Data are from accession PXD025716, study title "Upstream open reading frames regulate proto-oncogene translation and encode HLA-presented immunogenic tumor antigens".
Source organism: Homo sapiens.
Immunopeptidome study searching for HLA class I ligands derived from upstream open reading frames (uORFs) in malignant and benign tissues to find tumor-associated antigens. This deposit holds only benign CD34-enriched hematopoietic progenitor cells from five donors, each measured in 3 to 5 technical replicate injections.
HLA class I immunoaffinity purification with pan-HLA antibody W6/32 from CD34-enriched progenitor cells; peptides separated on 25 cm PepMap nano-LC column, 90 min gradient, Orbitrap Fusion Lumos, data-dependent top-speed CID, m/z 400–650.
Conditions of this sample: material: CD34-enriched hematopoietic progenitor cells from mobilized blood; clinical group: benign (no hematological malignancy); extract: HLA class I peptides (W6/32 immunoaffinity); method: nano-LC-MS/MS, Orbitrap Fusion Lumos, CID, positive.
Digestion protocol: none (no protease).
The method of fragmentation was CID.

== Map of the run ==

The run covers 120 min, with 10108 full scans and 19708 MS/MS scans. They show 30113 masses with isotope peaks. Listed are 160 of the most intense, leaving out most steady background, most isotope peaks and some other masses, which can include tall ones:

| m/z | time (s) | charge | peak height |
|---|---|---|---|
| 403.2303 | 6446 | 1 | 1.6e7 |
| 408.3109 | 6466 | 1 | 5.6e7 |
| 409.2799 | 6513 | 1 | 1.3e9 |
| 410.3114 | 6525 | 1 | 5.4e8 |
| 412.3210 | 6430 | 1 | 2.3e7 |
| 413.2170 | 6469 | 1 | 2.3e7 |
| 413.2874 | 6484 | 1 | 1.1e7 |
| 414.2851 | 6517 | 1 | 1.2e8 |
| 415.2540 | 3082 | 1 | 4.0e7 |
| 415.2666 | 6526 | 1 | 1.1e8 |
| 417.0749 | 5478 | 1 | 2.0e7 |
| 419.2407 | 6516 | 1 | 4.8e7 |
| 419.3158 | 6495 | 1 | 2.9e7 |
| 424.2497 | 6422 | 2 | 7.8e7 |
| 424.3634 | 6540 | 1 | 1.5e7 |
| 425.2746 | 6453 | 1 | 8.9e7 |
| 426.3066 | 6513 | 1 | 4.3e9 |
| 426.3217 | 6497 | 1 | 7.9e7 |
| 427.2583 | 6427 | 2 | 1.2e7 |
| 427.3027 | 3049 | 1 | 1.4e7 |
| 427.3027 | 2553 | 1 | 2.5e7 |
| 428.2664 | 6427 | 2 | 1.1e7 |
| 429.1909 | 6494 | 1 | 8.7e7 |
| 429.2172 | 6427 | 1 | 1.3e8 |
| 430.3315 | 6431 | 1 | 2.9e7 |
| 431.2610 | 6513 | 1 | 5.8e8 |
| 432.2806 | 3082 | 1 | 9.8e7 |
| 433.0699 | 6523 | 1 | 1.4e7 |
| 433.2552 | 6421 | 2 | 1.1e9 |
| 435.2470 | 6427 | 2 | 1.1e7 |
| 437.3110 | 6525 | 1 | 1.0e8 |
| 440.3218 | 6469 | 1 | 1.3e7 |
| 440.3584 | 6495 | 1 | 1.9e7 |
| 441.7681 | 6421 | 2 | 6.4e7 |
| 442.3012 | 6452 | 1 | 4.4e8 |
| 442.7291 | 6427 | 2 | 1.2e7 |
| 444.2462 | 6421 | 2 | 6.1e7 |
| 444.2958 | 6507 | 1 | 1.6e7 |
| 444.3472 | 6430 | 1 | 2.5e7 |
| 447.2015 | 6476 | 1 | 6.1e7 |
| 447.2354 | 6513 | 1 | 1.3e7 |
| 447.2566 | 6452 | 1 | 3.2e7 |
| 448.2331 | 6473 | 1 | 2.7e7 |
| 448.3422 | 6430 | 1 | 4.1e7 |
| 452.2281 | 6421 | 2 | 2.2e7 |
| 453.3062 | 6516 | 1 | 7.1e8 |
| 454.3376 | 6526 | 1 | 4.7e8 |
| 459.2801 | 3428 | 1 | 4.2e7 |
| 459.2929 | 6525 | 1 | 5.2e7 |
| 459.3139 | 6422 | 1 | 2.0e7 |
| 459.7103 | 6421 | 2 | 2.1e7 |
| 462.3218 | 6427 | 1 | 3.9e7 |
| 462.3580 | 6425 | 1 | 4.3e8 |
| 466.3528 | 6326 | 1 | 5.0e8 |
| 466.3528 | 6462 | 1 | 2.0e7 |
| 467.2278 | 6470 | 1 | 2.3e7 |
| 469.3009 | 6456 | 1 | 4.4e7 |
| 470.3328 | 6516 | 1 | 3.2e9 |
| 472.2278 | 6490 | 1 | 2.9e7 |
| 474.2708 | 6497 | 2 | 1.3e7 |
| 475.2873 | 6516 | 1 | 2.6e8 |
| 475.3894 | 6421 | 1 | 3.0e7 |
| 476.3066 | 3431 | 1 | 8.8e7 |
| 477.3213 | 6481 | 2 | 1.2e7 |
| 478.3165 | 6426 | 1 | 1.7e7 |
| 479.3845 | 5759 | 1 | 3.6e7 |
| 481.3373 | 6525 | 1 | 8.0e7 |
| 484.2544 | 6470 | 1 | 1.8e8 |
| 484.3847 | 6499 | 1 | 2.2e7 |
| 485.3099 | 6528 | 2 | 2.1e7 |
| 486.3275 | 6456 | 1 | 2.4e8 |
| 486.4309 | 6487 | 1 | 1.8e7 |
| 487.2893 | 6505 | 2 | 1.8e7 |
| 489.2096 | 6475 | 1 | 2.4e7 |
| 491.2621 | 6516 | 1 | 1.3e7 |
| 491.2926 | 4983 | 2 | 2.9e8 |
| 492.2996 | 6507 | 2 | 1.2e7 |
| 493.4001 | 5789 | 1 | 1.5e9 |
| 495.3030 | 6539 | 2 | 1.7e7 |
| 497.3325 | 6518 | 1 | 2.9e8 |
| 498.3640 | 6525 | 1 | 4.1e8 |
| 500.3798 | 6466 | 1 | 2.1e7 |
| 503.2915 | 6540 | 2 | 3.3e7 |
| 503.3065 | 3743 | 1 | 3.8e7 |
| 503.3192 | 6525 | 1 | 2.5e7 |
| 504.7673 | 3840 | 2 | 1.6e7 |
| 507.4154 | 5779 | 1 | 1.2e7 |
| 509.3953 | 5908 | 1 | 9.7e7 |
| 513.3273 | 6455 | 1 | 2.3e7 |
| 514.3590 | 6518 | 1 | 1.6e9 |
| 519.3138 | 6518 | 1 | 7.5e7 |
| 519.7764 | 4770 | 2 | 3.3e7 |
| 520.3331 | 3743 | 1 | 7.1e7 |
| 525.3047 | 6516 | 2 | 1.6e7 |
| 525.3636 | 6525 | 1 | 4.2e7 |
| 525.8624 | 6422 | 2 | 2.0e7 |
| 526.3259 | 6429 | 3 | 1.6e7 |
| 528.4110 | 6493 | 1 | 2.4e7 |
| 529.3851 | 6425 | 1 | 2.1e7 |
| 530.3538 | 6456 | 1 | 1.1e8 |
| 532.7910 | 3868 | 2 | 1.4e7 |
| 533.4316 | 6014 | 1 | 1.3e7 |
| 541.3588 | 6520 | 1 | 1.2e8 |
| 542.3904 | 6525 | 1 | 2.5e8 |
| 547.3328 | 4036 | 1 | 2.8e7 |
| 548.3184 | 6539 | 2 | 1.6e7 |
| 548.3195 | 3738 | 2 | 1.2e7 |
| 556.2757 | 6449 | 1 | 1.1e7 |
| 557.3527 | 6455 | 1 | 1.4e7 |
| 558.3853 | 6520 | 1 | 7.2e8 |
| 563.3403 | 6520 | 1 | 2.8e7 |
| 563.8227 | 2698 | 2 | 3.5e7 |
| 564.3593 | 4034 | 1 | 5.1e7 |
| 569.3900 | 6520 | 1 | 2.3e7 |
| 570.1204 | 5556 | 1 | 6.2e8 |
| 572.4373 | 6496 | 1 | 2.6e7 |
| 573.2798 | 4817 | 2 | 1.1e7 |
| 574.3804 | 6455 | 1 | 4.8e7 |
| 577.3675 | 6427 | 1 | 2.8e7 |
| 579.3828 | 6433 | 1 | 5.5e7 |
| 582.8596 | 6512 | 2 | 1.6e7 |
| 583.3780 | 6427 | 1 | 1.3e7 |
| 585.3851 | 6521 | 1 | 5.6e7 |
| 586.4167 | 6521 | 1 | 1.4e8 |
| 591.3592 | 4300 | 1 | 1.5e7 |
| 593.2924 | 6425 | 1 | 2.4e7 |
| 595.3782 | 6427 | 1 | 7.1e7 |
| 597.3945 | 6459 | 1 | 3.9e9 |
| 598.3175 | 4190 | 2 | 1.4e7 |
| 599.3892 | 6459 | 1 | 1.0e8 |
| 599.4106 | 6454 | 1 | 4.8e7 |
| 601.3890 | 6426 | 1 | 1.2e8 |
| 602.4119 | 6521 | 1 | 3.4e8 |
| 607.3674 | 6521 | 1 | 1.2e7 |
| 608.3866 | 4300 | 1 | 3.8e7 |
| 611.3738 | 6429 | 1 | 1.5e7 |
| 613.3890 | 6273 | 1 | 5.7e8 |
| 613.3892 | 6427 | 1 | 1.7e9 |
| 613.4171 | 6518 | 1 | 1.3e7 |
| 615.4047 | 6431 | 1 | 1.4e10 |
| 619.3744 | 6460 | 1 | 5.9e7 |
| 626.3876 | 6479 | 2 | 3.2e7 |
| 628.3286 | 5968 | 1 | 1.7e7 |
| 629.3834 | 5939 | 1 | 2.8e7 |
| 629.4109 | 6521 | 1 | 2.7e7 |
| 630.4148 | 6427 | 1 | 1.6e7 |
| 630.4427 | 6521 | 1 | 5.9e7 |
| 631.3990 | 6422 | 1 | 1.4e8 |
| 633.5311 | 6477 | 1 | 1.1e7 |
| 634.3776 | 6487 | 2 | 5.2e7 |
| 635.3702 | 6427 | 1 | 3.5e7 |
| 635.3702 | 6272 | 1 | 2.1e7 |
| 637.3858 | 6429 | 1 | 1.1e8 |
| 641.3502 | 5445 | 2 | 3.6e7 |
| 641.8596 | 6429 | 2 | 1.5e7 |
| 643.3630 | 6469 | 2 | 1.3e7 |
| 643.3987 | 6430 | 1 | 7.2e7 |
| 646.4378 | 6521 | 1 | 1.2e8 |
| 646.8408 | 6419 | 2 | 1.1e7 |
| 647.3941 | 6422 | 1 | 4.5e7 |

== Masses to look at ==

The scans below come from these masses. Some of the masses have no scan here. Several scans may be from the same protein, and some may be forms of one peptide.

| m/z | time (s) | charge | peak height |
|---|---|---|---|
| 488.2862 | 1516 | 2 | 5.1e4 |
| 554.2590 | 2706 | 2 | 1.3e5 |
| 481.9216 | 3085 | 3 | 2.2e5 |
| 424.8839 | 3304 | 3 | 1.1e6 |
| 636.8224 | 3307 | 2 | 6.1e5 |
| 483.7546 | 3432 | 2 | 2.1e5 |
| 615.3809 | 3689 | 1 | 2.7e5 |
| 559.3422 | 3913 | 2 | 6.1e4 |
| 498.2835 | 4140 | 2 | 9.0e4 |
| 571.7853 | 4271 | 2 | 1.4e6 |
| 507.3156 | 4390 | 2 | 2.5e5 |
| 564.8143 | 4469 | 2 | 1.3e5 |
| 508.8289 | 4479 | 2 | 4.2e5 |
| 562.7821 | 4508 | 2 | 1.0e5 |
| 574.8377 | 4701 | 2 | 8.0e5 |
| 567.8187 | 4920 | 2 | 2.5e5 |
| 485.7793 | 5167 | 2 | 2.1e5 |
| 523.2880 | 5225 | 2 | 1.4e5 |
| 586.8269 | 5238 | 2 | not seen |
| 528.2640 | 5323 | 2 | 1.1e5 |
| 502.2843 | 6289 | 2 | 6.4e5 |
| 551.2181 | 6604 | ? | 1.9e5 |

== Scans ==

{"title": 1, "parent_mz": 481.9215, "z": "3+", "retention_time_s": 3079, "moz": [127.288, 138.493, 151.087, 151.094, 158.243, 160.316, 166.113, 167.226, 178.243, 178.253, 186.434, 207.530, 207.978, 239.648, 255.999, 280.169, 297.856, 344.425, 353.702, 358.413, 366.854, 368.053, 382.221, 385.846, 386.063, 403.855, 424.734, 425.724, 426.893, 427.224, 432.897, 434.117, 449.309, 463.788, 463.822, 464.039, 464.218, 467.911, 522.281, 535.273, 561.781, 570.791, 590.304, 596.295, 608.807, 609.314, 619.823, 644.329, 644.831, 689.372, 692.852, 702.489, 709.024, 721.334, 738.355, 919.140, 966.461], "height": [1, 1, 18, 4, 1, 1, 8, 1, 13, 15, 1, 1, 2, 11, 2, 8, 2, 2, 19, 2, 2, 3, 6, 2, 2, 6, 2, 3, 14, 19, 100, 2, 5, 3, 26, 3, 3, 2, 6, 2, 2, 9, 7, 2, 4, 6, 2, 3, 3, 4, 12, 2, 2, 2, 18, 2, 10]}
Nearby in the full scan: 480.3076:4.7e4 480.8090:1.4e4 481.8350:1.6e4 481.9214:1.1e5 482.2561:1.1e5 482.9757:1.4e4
What each peak is:
239.648	y3²⁺ +RRF
353.702	y5²⁺ +VE
535.273	y8²⁺ +FSE
608.807	y9²⁺ +F
644.329	y10²⁺ +A
522.281	b4
609.314	b5 +S
738.355	b6 +E
966.461	b8 +VE
561.781	b9²⁺ +R
590.304	y4-NH3
689.372	y5-NH3
721.334	b6-NH3
644.831	y10²⁺ iso1
Possible identities:
1. RAFFSEVERRF | high
Source protein: Proliferation-associated protein 2G4 (PA2G4, Q9UQ80)

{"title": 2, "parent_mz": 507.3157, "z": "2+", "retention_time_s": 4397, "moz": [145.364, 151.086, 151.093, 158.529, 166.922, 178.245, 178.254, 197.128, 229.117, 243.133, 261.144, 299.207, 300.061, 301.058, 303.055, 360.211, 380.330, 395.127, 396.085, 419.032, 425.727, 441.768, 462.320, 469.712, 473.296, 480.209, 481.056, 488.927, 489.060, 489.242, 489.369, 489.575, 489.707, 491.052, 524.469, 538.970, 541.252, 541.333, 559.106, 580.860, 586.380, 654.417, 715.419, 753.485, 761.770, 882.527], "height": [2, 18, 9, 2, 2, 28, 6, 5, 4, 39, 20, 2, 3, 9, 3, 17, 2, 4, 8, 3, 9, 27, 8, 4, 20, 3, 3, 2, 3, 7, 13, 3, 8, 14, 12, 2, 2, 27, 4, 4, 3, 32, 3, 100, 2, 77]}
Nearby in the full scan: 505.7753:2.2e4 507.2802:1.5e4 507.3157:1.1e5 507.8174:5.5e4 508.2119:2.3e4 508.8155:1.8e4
What each peak is:
261.144	y2 +EL
360.211	y3 +V
473.296	y4 +L
586.380	y5 +L
715.419	y6 +E
299.207	b3 +KAV
541.333	b5 +EL
654.417	b6 +L
753.485	b7 +V
882.527	b8 +E
441.768	b8²⁺
243.133	y2-H2O
229.117	internal-VE
Possible identities:
1. KAVELLVEL | high
Source protein: V-type proton ATPase subunit D (ATP6V1D, Q9Y5K8)

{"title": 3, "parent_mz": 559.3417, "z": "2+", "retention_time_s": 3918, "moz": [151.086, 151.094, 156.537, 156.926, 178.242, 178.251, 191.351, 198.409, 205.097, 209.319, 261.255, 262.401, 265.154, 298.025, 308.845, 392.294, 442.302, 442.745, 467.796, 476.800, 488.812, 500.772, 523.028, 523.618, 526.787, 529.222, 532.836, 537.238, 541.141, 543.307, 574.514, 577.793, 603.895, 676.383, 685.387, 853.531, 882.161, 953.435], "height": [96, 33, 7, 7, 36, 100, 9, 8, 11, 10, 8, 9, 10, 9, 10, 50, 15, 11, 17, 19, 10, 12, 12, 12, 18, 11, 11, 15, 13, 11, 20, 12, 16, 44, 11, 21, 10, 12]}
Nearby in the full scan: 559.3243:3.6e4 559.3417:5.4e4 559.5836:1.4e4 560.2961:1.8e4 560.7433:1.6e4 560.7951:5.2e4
What each peak is:
265.154	y2 +VF
676.383	y5 +PWK
442.302	b4
853.531	b7 +PWK
476.800	b8²⁺ +V
467.796	b8-H2O²⁺
Possible identities:
1. KTIVPWKVF | fairly high
Source protein: E3 ubiquitin-protein ligase CBL-B (CBLB, Q13191)

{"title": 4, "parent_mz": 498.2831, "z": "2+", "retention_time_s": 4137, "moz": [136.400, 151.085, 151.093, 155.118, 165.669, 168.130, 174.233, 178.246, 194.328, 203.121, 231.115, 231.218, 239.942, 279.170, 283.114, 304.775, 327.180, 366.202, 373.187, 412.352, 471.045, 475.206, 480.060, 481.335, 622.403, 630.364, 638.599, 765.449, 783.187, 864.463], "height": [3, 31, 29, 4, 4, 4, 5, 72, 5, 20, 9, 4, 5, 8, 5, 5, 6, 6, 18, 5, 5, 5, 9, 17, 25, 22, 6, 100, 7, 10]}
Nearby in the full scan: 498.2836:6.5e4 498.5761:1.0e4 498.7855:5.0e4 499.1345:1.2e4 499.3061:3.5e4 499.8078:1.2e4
What each peak is:
279.170	y2 +FL
366.202	y3 +S
765.449	y7
231.115	b2 +VM
630.364	b6
864.463	b8 +SF
203.121	a2
Possible identities:
1. VMSKLASFL | high
Source protein: Protein mono-ADP-ribosyltransferase PARP14 (PARP14, Q460N5)

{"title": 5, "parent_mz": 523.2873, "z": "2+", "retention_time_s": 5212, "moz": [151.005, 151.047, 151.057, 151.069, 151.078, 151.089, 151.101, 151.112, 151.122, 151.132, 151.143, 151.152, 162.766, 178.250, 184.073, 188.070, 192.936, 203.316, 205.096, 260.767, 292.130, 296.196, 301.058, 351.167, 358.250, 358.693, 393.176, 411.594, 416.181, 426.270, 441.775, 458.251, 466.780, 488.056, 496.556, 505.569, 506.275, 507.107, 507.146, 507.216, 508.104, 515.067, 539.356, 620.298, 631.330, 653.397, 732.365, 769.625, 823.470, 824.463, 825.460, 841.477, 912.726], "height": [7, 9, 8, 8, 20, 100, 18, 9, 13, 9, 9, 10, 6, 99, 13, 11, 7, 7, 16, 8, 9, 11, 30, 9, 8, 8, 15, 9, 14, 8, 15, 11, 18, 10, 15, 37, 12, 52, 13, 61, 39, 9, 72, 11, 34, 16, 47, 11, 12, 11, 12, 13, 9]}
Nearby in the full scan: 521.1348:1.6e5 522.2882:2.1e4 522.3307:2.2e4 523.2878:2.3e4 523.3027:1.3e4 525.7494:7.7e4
What each peak is:
205.096	y1 +W
292.130	y2 +S
393.176	y3 +T
507.216	y4 +N
620.298	y5 +I
426.270	b4
539.356	b5 +I
653.397	b6 +N
841.477	b8 +TS
823.470	b8-H2O
824.463	b8-NH3
Possible identities:
1. ALLQINTSW | high
Source protein: CCR4-NOT transcription complex subunit 1 (CNOT1, A5YKK6)

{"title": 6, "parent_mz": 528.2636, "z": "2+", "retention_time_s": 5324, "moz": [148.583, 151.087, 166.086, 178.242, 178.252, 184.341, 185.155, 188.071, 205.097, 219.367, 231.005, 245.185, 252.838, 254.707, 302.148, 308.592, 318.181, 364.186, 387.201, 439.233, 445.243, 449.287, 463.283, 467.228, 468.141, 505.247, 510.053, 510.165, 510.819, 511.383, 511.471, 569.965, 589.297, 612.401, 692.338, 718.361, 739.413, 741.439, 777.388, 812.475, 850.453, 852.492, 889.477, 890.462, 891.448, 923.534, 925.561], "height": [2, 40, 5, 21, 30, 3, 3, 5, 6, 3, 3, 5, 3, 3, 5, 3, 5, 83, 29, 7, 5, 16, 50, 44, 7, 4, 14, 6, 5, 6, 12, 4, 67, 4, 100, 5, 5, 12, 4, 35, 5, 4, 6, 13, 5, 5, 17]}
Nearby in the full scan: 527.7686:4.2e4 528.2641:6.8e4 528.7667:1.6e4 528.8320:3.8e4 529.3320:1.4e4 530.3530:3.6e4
What each peak is:
166.086	y1 +F
364.186	y3 +PT
589.297	y5 +PQ
467.228	b4
692.338	b6 +PQ
302.148	b3-H2O
439.233	a4
Possible identities:
1. ATFFPQPTF | fairly high
Source protein: Protein kinase C theta type (PRKCQ, Q04759)

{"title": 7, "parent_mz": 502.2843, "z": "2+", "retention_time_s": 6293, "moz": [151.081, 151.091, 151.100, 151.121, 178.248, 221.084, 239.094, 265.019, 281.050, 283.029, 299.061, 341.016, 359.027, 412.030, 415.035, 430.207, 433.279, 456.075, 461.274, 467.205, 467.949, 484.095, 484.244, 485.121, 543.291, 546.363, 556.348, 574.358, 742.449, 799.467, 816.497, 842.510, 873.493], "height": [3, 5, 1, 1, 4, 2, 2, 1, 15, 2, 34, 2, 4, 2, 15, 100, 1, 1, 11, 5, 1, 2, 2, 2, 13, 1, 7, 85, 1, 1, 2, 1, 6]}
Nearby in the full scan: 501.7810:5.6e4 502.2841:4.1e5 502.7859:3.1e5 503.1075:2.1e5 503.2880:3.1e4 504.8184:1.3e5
What each peak is:
430.207	y4
543.291	y5 +L
461.274	b4
574.358	b5 +L
742.449	b7 +PA
799.467	b8 +G
556.348	b5-H2O
433.279	a4
546.363	a5
Possible identities:
1. VTFLLPAGW | high
Source protein: Cytochrome c oxidase subunit 8A, mitochondrial (COX8A, P10176)

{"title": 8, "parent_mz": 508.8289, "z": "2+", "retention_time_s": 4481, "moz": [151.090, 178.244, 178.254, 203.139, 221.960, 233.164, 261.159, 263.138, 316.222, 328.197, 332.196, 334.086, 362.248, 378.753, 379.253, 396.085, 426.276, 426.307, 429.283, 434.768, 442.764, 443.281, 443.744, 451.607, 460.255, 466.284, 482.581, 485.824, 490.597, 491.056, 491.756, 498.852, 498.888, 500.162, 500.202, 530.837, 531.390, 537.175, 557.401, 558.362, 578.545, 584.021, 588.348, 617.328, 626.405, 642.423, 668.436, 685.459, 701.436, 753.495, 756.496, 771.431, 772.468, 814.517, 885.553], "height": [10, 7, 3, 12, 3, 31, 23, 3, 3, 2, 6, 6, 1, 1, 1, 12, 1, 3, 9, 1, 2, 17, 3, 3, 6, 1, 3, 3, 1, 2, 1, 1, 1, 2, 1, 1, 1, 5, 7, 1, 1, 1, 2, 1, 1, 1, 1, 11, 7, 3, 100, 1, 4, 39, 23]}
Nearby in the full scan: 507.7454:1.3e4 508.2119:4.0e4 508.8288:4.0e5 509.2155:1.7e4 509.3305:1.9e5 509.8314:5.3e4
What each peak is:
203.139	y2 +AL
316.222	y3 +L
557.401	y5 +KI
685.459	y6 +Q
756.496	y7 +A
378.753	y7²⁺
261.159	b2 +FI
332.196	b3 +A
460.255	b4 +Q
588.348	b5 +K
701.436	b6 +I
814.517	b7 +L
885.553	b8 +A
443.281	b8²⁺
668.436	y6-NH3
434.768	b8-NH3²⁺
233.164	a2
328.197	internal-AQK
426.307	internal-KILA
Possible identities:
1. FIAQKILAL | high
Source protein: Protein mono-ADP-ribosyltransferase PARP14 (PARP14, Q460N5)

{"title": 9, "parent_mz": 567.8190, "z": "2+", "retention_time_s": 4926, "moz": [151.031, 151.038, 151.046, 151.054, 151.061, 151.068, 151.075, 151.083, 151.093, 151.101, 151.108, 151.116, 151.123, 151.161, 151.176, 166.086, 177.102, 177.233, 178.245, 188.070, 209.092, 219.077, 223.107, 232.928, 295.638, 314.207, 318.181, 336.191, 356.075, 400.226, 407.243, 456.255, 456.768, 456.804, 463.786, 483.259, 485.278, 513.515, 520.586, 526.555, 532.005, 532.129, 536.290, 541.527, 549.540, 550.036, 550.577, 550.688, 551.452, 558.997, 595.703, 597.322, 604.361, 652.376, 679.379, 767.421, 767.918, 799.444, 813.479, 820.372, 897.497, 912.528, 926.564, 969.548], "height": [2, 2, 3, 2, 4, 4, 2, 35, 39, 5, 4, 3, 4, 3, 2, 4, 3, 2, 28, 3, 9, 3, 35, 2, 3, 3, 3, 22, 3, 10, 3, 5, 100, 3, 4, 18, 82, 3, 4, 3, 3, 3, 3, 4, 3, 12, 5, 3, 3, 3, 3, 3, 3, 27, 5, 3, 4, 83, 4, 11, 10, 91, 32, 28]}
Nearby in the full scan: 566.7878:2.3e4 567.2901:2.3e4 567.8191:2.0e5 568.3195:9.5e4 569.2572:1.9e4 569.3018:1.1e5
What each peak is:
166.086	y1 +F
223.107	y2 +G
336.191	y3 +I
483.259	y4 +F
679.379	y6 +PV
456.255	b4
652.376	b6 +PV
799.444	b7 +F
400.226	b7²⁺
912.528	b8 +I
456.768	b8²⁺
969.548	b9 +G
485.278	b9²⁺
318.181	b6-NH3²⁺
Possible identities:
1. RLADPVFIGF | high
Source protein: UDP-N-acetylhexosamine pyrophosphorylase-like protein 1 (UAP1L1, Q3KQV9)

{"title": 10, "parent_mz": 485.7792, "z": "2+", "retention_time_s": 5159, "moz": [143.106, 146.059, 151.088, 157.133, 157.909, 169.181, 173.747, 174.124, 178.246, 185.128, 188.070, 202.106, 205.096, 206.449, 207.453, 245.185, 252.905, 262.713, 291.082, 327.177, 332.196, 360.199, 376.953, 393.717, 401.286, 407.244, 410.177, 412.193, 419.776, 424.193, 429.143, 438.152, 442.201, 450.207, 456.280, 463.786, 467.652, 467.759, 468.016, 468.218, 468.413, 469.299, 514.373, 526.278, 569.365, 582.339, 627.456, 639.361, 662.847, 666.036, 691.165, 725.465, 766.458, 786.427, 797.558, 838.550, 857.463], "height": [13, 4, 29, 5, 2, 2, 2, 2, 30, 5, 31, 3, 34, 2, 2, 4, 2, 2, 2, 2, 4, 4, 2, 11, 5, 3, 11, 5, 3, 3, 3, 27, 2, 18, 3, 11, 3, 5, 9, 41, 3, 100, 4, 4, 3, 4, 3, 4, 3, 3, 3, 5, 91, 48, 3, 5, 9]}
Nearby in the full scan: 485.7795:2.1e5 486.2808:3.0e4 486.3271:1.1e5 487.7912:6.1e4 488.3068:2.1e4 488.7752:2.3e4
What each peak is:
205.096	y1 +W
526.278	y4 +HAL
639.361	y5 +L
786.427	y6 +F
393.717	y6²⁺
857.463	y7 +A
185.128	b2 +IA
332.196	b3 +F
582.339	b5 +LH
766.458	b7 +AL
157.133	a2
Possible identities:
1. IAFLHALW | high
Source protein: Nucleoporin NUP188 (NUP188, Q5SRE5)
Probable second peptide in the scan: TAVALLRLL, charge 2, m/z 485.33; its peaks: y2 245.185, y3 401.286, b5 456.280, y4 514.373, b6 569.365, y5 627.456, b7 725.465, y7 797.558, b8 838.550

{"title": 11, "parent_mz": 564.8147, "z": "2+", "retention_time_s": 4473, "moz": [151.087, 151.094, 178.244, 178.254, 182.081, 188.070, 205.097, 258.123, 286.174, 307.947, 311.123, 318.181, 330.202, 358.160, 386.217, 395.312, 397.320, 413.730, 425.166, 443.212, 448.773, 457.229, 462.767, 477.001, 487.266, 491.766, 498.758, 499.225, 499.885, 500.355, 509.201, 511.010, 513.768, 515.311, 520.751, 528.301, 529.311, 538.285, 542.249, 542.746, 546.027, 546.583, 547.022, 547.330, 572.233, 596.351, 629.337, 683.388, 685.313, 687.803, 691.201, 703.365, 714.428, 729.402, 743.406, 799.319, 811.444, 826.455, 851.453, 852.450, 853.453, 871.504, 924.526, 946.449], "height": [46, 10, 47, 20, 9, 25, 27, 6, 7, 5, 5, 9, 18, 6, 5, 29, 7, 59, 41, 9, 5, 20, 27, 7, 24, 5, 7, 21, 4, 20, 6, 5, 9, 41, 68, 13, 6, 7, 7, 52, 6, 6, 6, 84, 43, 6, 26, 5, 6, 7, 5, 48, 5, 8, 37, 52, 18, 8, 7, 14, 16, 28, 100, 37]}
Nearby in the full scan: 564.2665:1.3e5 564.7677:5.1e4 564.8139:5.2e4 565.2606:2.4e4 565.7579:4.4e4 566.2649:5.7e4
What each peak is:
205.097	y1 +W
318.181	y2 +L
743.406	y6
871.504	y7 +K
258.123	b2 +WA
386.217	b3 +K
596.351	b5 +PL
683.388	b6 +S
811.444	b7 +Q
924.526	b8 +L
462.767	b8²⁺
Possible identities:
1. WAKPLSQLW | high
Source protein: Lysine-specific demethylase 4A (KDM4A, O75164)
Probable second peptide in the scan: VVDEIFNEY, charge 2, m/z 564.27; its peaks: y1 182.081, y2 311.123, y3 425.166, b4 443.212, y4 572.233, y5 685.313, b6 703.365, b8 946.449

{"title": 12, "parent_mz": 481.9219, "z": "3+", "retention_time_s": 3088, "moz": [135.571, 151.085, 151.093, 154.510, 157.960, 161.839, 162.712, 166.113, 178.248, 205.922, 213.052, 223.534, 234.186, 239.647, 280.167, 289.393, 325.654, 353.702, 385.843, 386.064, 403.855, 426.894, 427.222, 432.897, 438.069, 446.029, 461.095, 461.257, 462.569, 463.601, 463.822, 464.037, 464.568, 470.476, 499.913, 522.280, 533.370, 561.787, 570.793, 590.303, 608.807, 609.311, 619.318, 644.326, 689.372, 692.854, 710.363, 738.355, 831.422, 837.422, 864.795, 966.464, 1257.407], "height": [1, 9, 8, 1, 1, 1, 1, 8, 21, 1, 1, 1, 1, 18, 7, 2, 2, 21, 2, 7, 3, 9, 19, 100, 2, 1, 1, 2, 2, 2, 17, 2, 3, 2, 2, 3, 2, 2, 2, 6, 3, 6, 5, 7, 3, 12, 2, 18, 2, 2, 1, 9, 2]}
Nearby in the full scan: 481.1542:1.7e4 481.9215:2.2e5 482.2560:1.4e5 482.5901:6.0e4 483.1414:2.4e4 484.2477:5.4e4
Same precursor as scan 1 and at about the same time. Recurring here: scan 1's b5, b6, b8, b9²⁺, y3²⁺, y5²⁺, y9²⁺ and y10²⁺.
What each peak is:
239.647	y3²⁺ +RRF
353.702	y5²⁺ +VE
608.807	y9²⁺
644.326	y10²⁺ +A
522.280	b4
609.311	b5 +S
738.355	b6 +E
837.422	b7 +V
966.464	b8 +E
561.787	b9²⁺ +R
461.257	y3-NH3
590.303	y4-NH3
689.372	y5-NH3
710.363	a6
Possible identities:
1. RAFFSEVERRF | high
Source protein: Proliferation-associated protein 2G4 (PA2G4, Q9UQ80)

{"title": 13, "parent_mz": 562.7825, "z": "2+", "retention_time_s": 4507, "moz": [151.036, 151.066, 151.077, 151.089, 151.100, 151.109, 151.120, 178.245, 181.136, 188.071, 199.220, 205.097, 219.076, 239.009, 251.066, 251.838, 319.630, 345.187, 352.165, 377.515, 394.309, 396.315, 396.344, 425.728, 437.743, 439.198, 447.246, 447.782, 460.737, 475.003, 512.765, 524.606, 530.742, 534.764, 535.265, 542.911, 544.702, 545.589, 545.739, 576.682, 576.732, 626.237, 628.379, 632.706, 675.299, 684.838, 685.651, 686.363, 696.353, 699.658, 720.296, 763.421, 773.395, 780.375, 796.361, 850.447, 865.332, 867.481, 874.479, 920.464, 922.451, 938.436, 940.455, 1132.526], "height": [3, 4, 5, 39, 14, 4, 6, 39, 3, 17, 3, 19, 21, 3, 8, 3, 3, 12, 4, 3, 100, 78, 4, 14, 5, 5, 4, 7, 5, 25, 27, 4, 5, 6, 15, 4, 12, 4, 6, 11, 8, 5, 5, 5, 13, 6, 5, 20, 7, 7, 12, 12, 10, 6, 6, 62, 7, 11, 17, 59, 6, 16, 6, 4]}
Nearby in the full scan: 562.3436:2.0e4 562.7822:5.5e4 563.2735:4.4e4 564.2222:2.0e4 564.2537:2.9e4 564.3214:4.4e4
What each peak is:
205.097	y1 +W
352.165	y2 +F
439.198	y3 +S
780.375	y6 +PLM
345.187	b3 +STR
686.363	b6 +PLM
773.395	b7 +S
920.464	b8 +F
460.737	b8²⁺
Possible identities:
1. STRPLMSFW | high
Source protein: Inner nuclear membrane protein Man1 (LEMD3, Q9Y2U8)

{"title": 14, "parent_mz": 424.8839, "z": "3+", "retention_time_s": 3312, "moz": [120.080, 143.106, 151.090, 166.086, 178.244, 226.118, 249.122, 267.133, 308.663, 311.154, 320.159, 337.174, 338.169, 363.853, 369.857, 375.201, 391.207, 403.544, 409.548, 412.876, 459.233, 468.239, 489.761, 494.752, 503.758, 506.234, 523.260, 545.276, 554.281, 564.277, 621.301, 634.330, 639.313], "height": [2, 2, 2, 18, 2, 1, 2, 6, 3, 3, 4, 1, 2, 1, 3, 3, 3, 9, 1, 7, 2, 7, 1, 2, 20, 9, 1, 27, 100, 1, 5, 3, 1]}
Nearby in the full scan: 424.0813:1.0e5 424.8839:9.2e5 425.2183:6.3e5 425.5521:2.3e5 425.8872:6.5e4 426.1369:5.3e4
What each peak is:
166.086	y1 +F
267.133	y2 +T
338.169	y3 +A
639.313	y6 +GPF
391.207	b3 +RSF
506.234	b4 +D
634.330	b5 +K
468.239	b8²⁺ +GPF
503.758	b9²⁺ +A
554.281	b10²⁺ +T
249.122	y2-H2O
320.159	y3-H2O
564.277	y5-H2O
621.301	y6-H2O
375.201	y7-H2O²⁺
308.663	b5-H2O²⁺
337.174	b6-H2O²⁺
459.233	b8-H2O²⁺
494.752	b9-H2O²⁺
545.276	b10-H2O²⁺
120.080	Imm-F
Possible identities:
1. RSFDKGPFATF | high
Source protein: WD repeat-containing protein 82 (WDR82, Q6UXN9)

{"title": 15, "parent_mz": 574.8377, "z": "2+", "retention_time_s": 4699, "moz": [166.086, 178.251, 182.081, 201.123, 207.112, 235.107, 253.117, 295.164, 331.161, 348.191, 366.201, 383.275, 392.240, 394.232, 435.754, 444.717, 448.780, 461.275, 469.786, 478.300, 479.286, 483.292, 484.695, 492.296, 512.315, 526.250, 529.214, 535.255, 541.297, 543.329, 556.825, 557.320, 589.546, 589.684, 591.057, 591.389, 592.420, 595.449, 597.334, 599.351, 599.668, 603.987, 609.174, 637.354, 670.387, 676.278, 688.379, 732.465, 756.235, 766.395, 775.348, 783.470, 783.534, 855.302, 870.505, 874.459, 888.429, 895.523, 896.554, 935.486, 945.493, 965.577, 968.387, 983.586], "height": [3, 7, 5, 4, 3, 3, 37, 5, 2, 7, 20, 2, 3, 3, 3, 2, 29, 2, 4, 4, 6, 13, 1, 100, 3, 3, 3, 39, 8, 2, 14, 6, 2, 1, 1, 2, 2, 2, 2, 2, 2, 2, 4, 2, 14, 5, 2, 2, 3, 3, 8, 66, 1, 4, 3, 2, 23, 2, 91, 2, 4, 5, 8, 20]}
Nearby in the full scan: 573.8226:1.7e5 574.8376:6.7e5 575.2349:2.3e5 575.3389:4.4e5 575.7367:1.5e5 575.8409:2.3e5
What each peak is:
166.086	y1 +F
253.117	y2 +S
366.201	y3 +L
479.286	y4 +I
637.354	y6 +SA
766.395	y7 +E
383.275	b3 +RII
512.315	b4 +E
599.351	b5 +S
670.387	b6 +A
783.470	b7 +I
392.240	b7²⁺
896.554	b8 +L
448.780	b8²⁺
983.586	b9 +S
492.296	b9²⁺
235.107	y2-H2O
348.191	y3-H2O
461.275	y4-H2O
965.577	b9-H2O
483.292	b9-H2O²⁺
201.123	internal-LS
Possible identities:
1. RIIESAILSF | high
Source protein: CASP8-associated protein 2 (CASP8AP2, Q9UKL3)

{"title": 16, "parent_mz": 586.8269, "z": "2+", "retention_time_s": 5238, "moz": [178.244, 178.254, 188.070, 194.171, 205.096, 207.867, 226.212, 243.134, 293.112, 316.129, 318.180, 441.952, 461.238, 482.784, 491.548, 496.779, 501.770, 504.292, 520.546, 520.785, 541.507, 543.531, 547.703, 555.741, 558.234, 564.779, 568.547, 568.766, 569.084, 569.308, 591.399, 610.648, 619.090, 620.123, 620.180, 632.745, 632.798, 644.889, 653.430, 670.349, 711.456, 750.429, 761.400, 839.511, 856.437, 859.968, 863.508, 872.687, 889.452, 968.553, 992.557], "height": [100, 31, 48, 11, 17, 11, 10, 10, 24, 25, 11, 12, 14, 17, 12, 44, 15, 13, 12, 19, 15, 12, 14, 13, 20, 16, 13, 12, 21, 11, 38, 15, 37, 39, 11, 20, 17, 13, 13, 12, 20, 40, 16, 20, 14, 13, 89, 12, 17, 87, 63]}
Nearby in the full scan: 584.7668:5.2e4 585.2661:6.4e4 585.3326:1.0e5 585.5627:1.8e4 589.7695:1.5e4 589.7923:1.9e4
What each peak is:
205.096	y1 +W
761.400	y5
889.452	y6 +Q
501.770	y7²⁺ +L
653.430	b6
839.511	b7 +W
968.553	b8 +E
316.129	y2-H2O
Possible identities:
1. IGLQKLWEW | high
Source protein: Mediator of RNA polymerase II transcription subunit 13-like (MED13L, Q71F56)
Probable second peptide in the scan: SRLFFVIEY, charge 2, m/z 587.32; its peaks: b4 504.292, b6 750.429, b7 863.508, b8 992.557

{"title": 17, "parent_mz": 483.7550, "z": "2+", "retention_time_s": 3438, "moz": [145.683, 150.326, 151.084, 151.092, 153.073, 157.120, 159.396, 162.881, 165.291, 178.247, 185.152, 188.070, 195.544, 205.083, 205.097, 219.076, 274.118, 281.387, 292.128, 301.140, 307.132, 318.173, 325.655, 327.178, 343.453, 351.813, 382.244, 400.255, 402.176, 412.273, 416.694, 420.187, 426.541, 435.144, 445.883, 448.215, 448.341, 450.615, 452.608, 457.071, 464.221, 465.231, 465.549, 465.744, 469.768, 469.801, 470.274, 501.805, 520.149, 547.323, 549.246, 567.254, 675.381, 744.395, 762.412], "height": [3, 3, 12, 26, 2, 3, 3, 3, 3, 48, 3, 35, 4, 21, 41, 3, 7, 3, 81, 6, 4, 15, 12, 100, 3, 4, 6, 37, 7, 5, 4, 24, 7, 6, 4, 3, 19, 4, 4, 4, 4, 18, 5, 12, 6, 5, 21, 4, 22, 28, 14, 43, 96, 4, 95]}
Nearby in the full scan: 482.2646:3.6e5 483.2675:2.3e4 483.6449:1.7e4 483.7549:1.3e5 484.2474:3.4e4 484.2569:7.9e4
What each peak is:
205.097	y1 +W
292.128	y2 +S
420.187	y4 +GA
567.254	y5 +F
400.255	b4
547.323	b5 +F
675.381	b7 +GA
762.412	b8 +S
274.118	y2-H2O
402.176	y4-H2O
549.246	y5-H2O
382.244	b4-H2O
744.395	b8-H2O
Possible identities:
1. KATVFGASW | high
Source protein: Homeobox protein Hox-A9 (HOXA9, P31269)

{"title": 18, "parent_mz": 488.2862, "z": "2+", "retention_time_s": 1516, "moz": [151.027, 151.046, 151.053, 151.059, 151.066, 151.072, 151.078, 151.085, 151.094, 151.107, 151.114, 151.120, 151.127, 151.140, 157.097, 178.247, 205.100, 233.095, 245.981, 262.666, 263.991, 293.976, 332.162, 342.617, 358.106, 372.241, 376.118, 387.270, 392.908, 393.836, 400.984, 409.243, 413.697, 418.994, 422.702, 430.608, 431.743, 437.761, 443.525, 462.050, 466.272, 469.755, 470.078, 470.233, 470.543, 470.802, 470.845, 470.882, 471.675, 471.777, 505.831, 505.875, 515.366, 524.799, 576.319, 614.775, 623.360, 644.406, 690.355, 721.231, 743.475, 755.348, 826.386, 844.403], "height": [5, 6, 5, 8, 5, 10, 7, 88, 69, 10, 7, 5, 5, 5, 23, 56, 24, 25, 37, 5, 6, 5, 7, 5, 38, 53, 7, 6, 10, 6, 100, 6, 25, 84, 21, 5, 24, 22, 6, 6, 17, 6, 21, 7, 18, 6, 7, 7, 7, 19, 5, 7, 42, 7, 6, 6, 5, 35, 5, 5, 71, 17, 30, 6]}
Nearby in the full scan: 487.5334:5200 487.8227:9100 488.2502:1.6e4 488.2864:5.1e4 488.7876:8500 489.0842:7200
What each peak is:
387.270	y3 +RVL
515.366	y4 +K
644.406	y5 +E
743.475	y6 +V
372.241	y6²⁺
437.761	y7²⁺ +M
233.095	b2 +TM
332.162	b3 +V
205.100	a2
Possible identities:
1. TMVEKRVL | high
Source protein: Protein kinase C theta type (PRKCQ, Q04759) (or a close relative)

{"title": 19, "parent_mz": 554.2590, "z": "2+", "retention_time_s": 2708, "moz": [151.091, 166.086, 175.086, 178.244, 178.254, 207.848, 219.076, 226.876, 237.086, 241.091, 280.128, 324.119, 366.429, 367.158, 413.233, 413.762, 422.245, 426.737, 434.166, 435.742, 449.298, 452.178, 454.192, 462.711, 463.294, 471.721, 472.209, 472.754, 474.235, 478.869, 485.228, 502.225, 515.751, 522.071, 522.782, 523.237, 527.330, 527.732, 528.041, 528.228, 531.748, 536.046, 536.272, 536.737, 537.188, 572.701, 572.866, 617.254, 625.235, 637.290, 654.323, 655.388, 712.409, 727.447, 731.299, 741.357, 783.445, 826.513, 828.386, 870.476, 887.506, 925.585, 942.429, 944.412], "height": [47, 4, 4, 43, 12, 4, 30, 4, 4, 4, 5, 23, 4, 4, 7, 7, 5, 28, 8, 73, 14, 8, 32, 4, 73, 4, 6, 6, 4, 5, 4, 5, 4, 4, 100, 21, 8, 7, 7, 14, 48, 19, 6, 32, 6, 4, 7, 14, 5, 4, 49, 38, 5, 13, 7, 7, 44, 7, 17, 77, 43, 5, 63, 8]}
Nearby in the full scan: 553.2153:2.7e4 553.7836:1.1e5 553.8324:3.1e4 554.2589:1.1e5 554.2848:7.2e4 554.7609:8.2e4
What each peak is:
166.086	y1 +F
280.128	y2 +N
367.158	y3 +S
454.192	y4 +S
617.254	y5 +Y
731.299	y6 +N
654.323	b5
741.357	b6 +S
828.386	b7 +S
942.429	b8 +N
471.721	b8²⁺
474.235	b4-NH3
637.290	b5-NH3
462.711	b8-H2O²⁺
Possible identities:
1. KTFNYSSNF | high
Source protein: Zinc finger protein 708 (ZNF708, P17019)

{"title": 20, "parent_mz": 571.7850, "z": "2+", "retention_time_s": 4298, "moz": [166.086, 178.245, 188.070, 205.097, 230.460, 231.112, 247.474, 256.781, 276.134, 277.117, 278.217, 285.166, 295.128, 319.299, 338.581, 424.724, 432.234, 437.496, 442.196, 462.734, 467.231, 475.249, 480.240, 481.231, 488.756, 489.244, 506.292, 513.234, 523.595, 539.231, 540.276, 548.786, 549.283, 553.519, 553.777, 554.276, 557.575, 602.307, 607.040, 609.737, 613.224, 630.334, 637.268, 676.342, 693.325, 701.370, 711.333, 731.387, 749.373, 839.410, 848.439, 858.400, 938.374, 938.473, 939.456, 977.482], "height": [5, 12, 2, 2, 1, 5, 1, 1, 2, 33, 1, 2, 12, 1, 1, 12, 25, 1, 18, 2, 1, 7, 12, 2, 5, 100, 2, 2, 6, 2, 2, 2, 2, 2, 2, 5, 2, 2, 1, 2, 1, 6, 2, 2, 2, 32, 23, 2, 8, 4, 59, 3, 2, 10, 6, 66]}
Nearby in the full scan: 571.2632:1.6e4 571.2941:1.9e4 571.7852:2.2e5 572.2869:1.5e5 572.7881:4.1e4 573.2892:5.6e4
What each peak is:
166.086	y1 +F
295.128	y2 +E
442.196	y3 +F
513.234	y4 +A
711.333	y6 +PT
858.400	y7 +F
285.166	b2 +RQ
432.234	b3 +F
630.334	b5 +PT
701.370	b6 +A
848.439	b7 +F
424.724	b7²⁺
977.482	b8 +E
489.244	b8²⁺
277.117	y2-H2O
693.325	y6-H2O
480.240	b8-H2O²⁺
276.134	internal-QF
Possible identities:
1. RQFPTAFEF | high
Source protein: Phosphatidylinositol-3,5-bisphosphate 3-phosphatase MTMR2 (MTMR2, Q13614)

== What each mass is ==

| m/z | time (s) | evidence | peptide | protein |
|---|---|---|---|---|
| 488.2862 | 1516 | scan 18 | TMVEKRVL | PRKCQ (or a close relative) |
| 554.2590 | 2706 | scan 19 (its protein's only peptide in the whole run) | KTFNYSSNF | ZNF708 (rests on one peptide) |
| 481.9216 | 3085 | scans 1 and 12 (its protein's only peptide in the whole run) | RAFFSEVERRF | PA2G4 (rests on one peptide) |
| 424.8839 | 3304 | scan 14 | RSFDKGPFATF | WDR82 |
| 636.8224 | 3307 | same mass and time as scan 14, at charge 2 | RSFDKGPFATF | WDR82 |
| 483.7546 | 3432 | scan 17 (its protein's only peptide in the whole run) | KATVFGASW | HOXA9 (rests on one peptide) |
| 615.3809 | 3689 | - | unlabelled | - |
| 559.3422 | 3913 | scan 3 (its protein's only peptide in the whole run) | KTIVPWKVF | CBLB (rests on one peptide) |
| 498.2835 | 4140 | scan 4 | VMSKLASFL | PARP14 |
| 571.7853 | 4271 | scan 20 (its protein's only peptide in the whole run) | RQFPTAFEF | MTMR2 (rests on one peptide) |
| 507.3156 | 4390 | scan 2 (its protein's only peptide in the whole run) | KAVELLVEL | ATP6V1D (rests on one peptide) |
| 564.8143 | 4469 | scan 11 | WAKPLSQLW | KDM4A |
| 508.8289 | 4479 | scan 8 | FIAQKILAL | PARP14 |
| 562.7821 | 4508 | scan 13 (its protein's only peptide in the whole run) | STRPLMSFW | LEMD3 (rests on one peptide) |
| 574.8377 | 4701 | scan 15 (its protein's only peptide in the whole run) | RIIESAILSF | CASP8AP2 (rests on one peptide) |
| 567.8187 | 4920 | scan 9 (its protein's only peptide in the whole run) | RLADPVFIGF | UAP1L1 (rests on one peptide) |
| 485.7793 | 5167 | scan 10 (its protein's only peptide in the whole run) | IAFLHALW | NUP188 (rests on one peptide) |
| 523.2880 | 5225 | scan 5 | ALLQINTSW | CNOT1 |
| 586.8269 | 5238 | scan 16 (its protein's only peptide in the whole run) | IGLQKLWEW | MED13L (rests on one peptide) |
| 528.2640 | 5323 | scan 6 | ATFFPQPTF | PRKCQ |
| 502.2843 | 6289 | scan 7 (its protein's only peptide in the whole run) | VTFLLPAGW | COX8A (rests on one peptide) |
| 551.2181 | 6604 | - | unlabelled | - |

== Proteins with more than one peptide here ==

- Scans 4 and 8: 2 peptides of Protein mono-ADP-ribosyltransferase PARP14 (PARP14, Q460N5). These scans cover residues 559-567 and 1397-1405 of its 1801 residues.
- Scans 6 and 18: 2 peptides of Protein kinase C theta type (PRKCQ, Q04759). These scans cover residues 164-172 and 425-432 of its 706 residues. 1 of the peptides could also come from a close relative.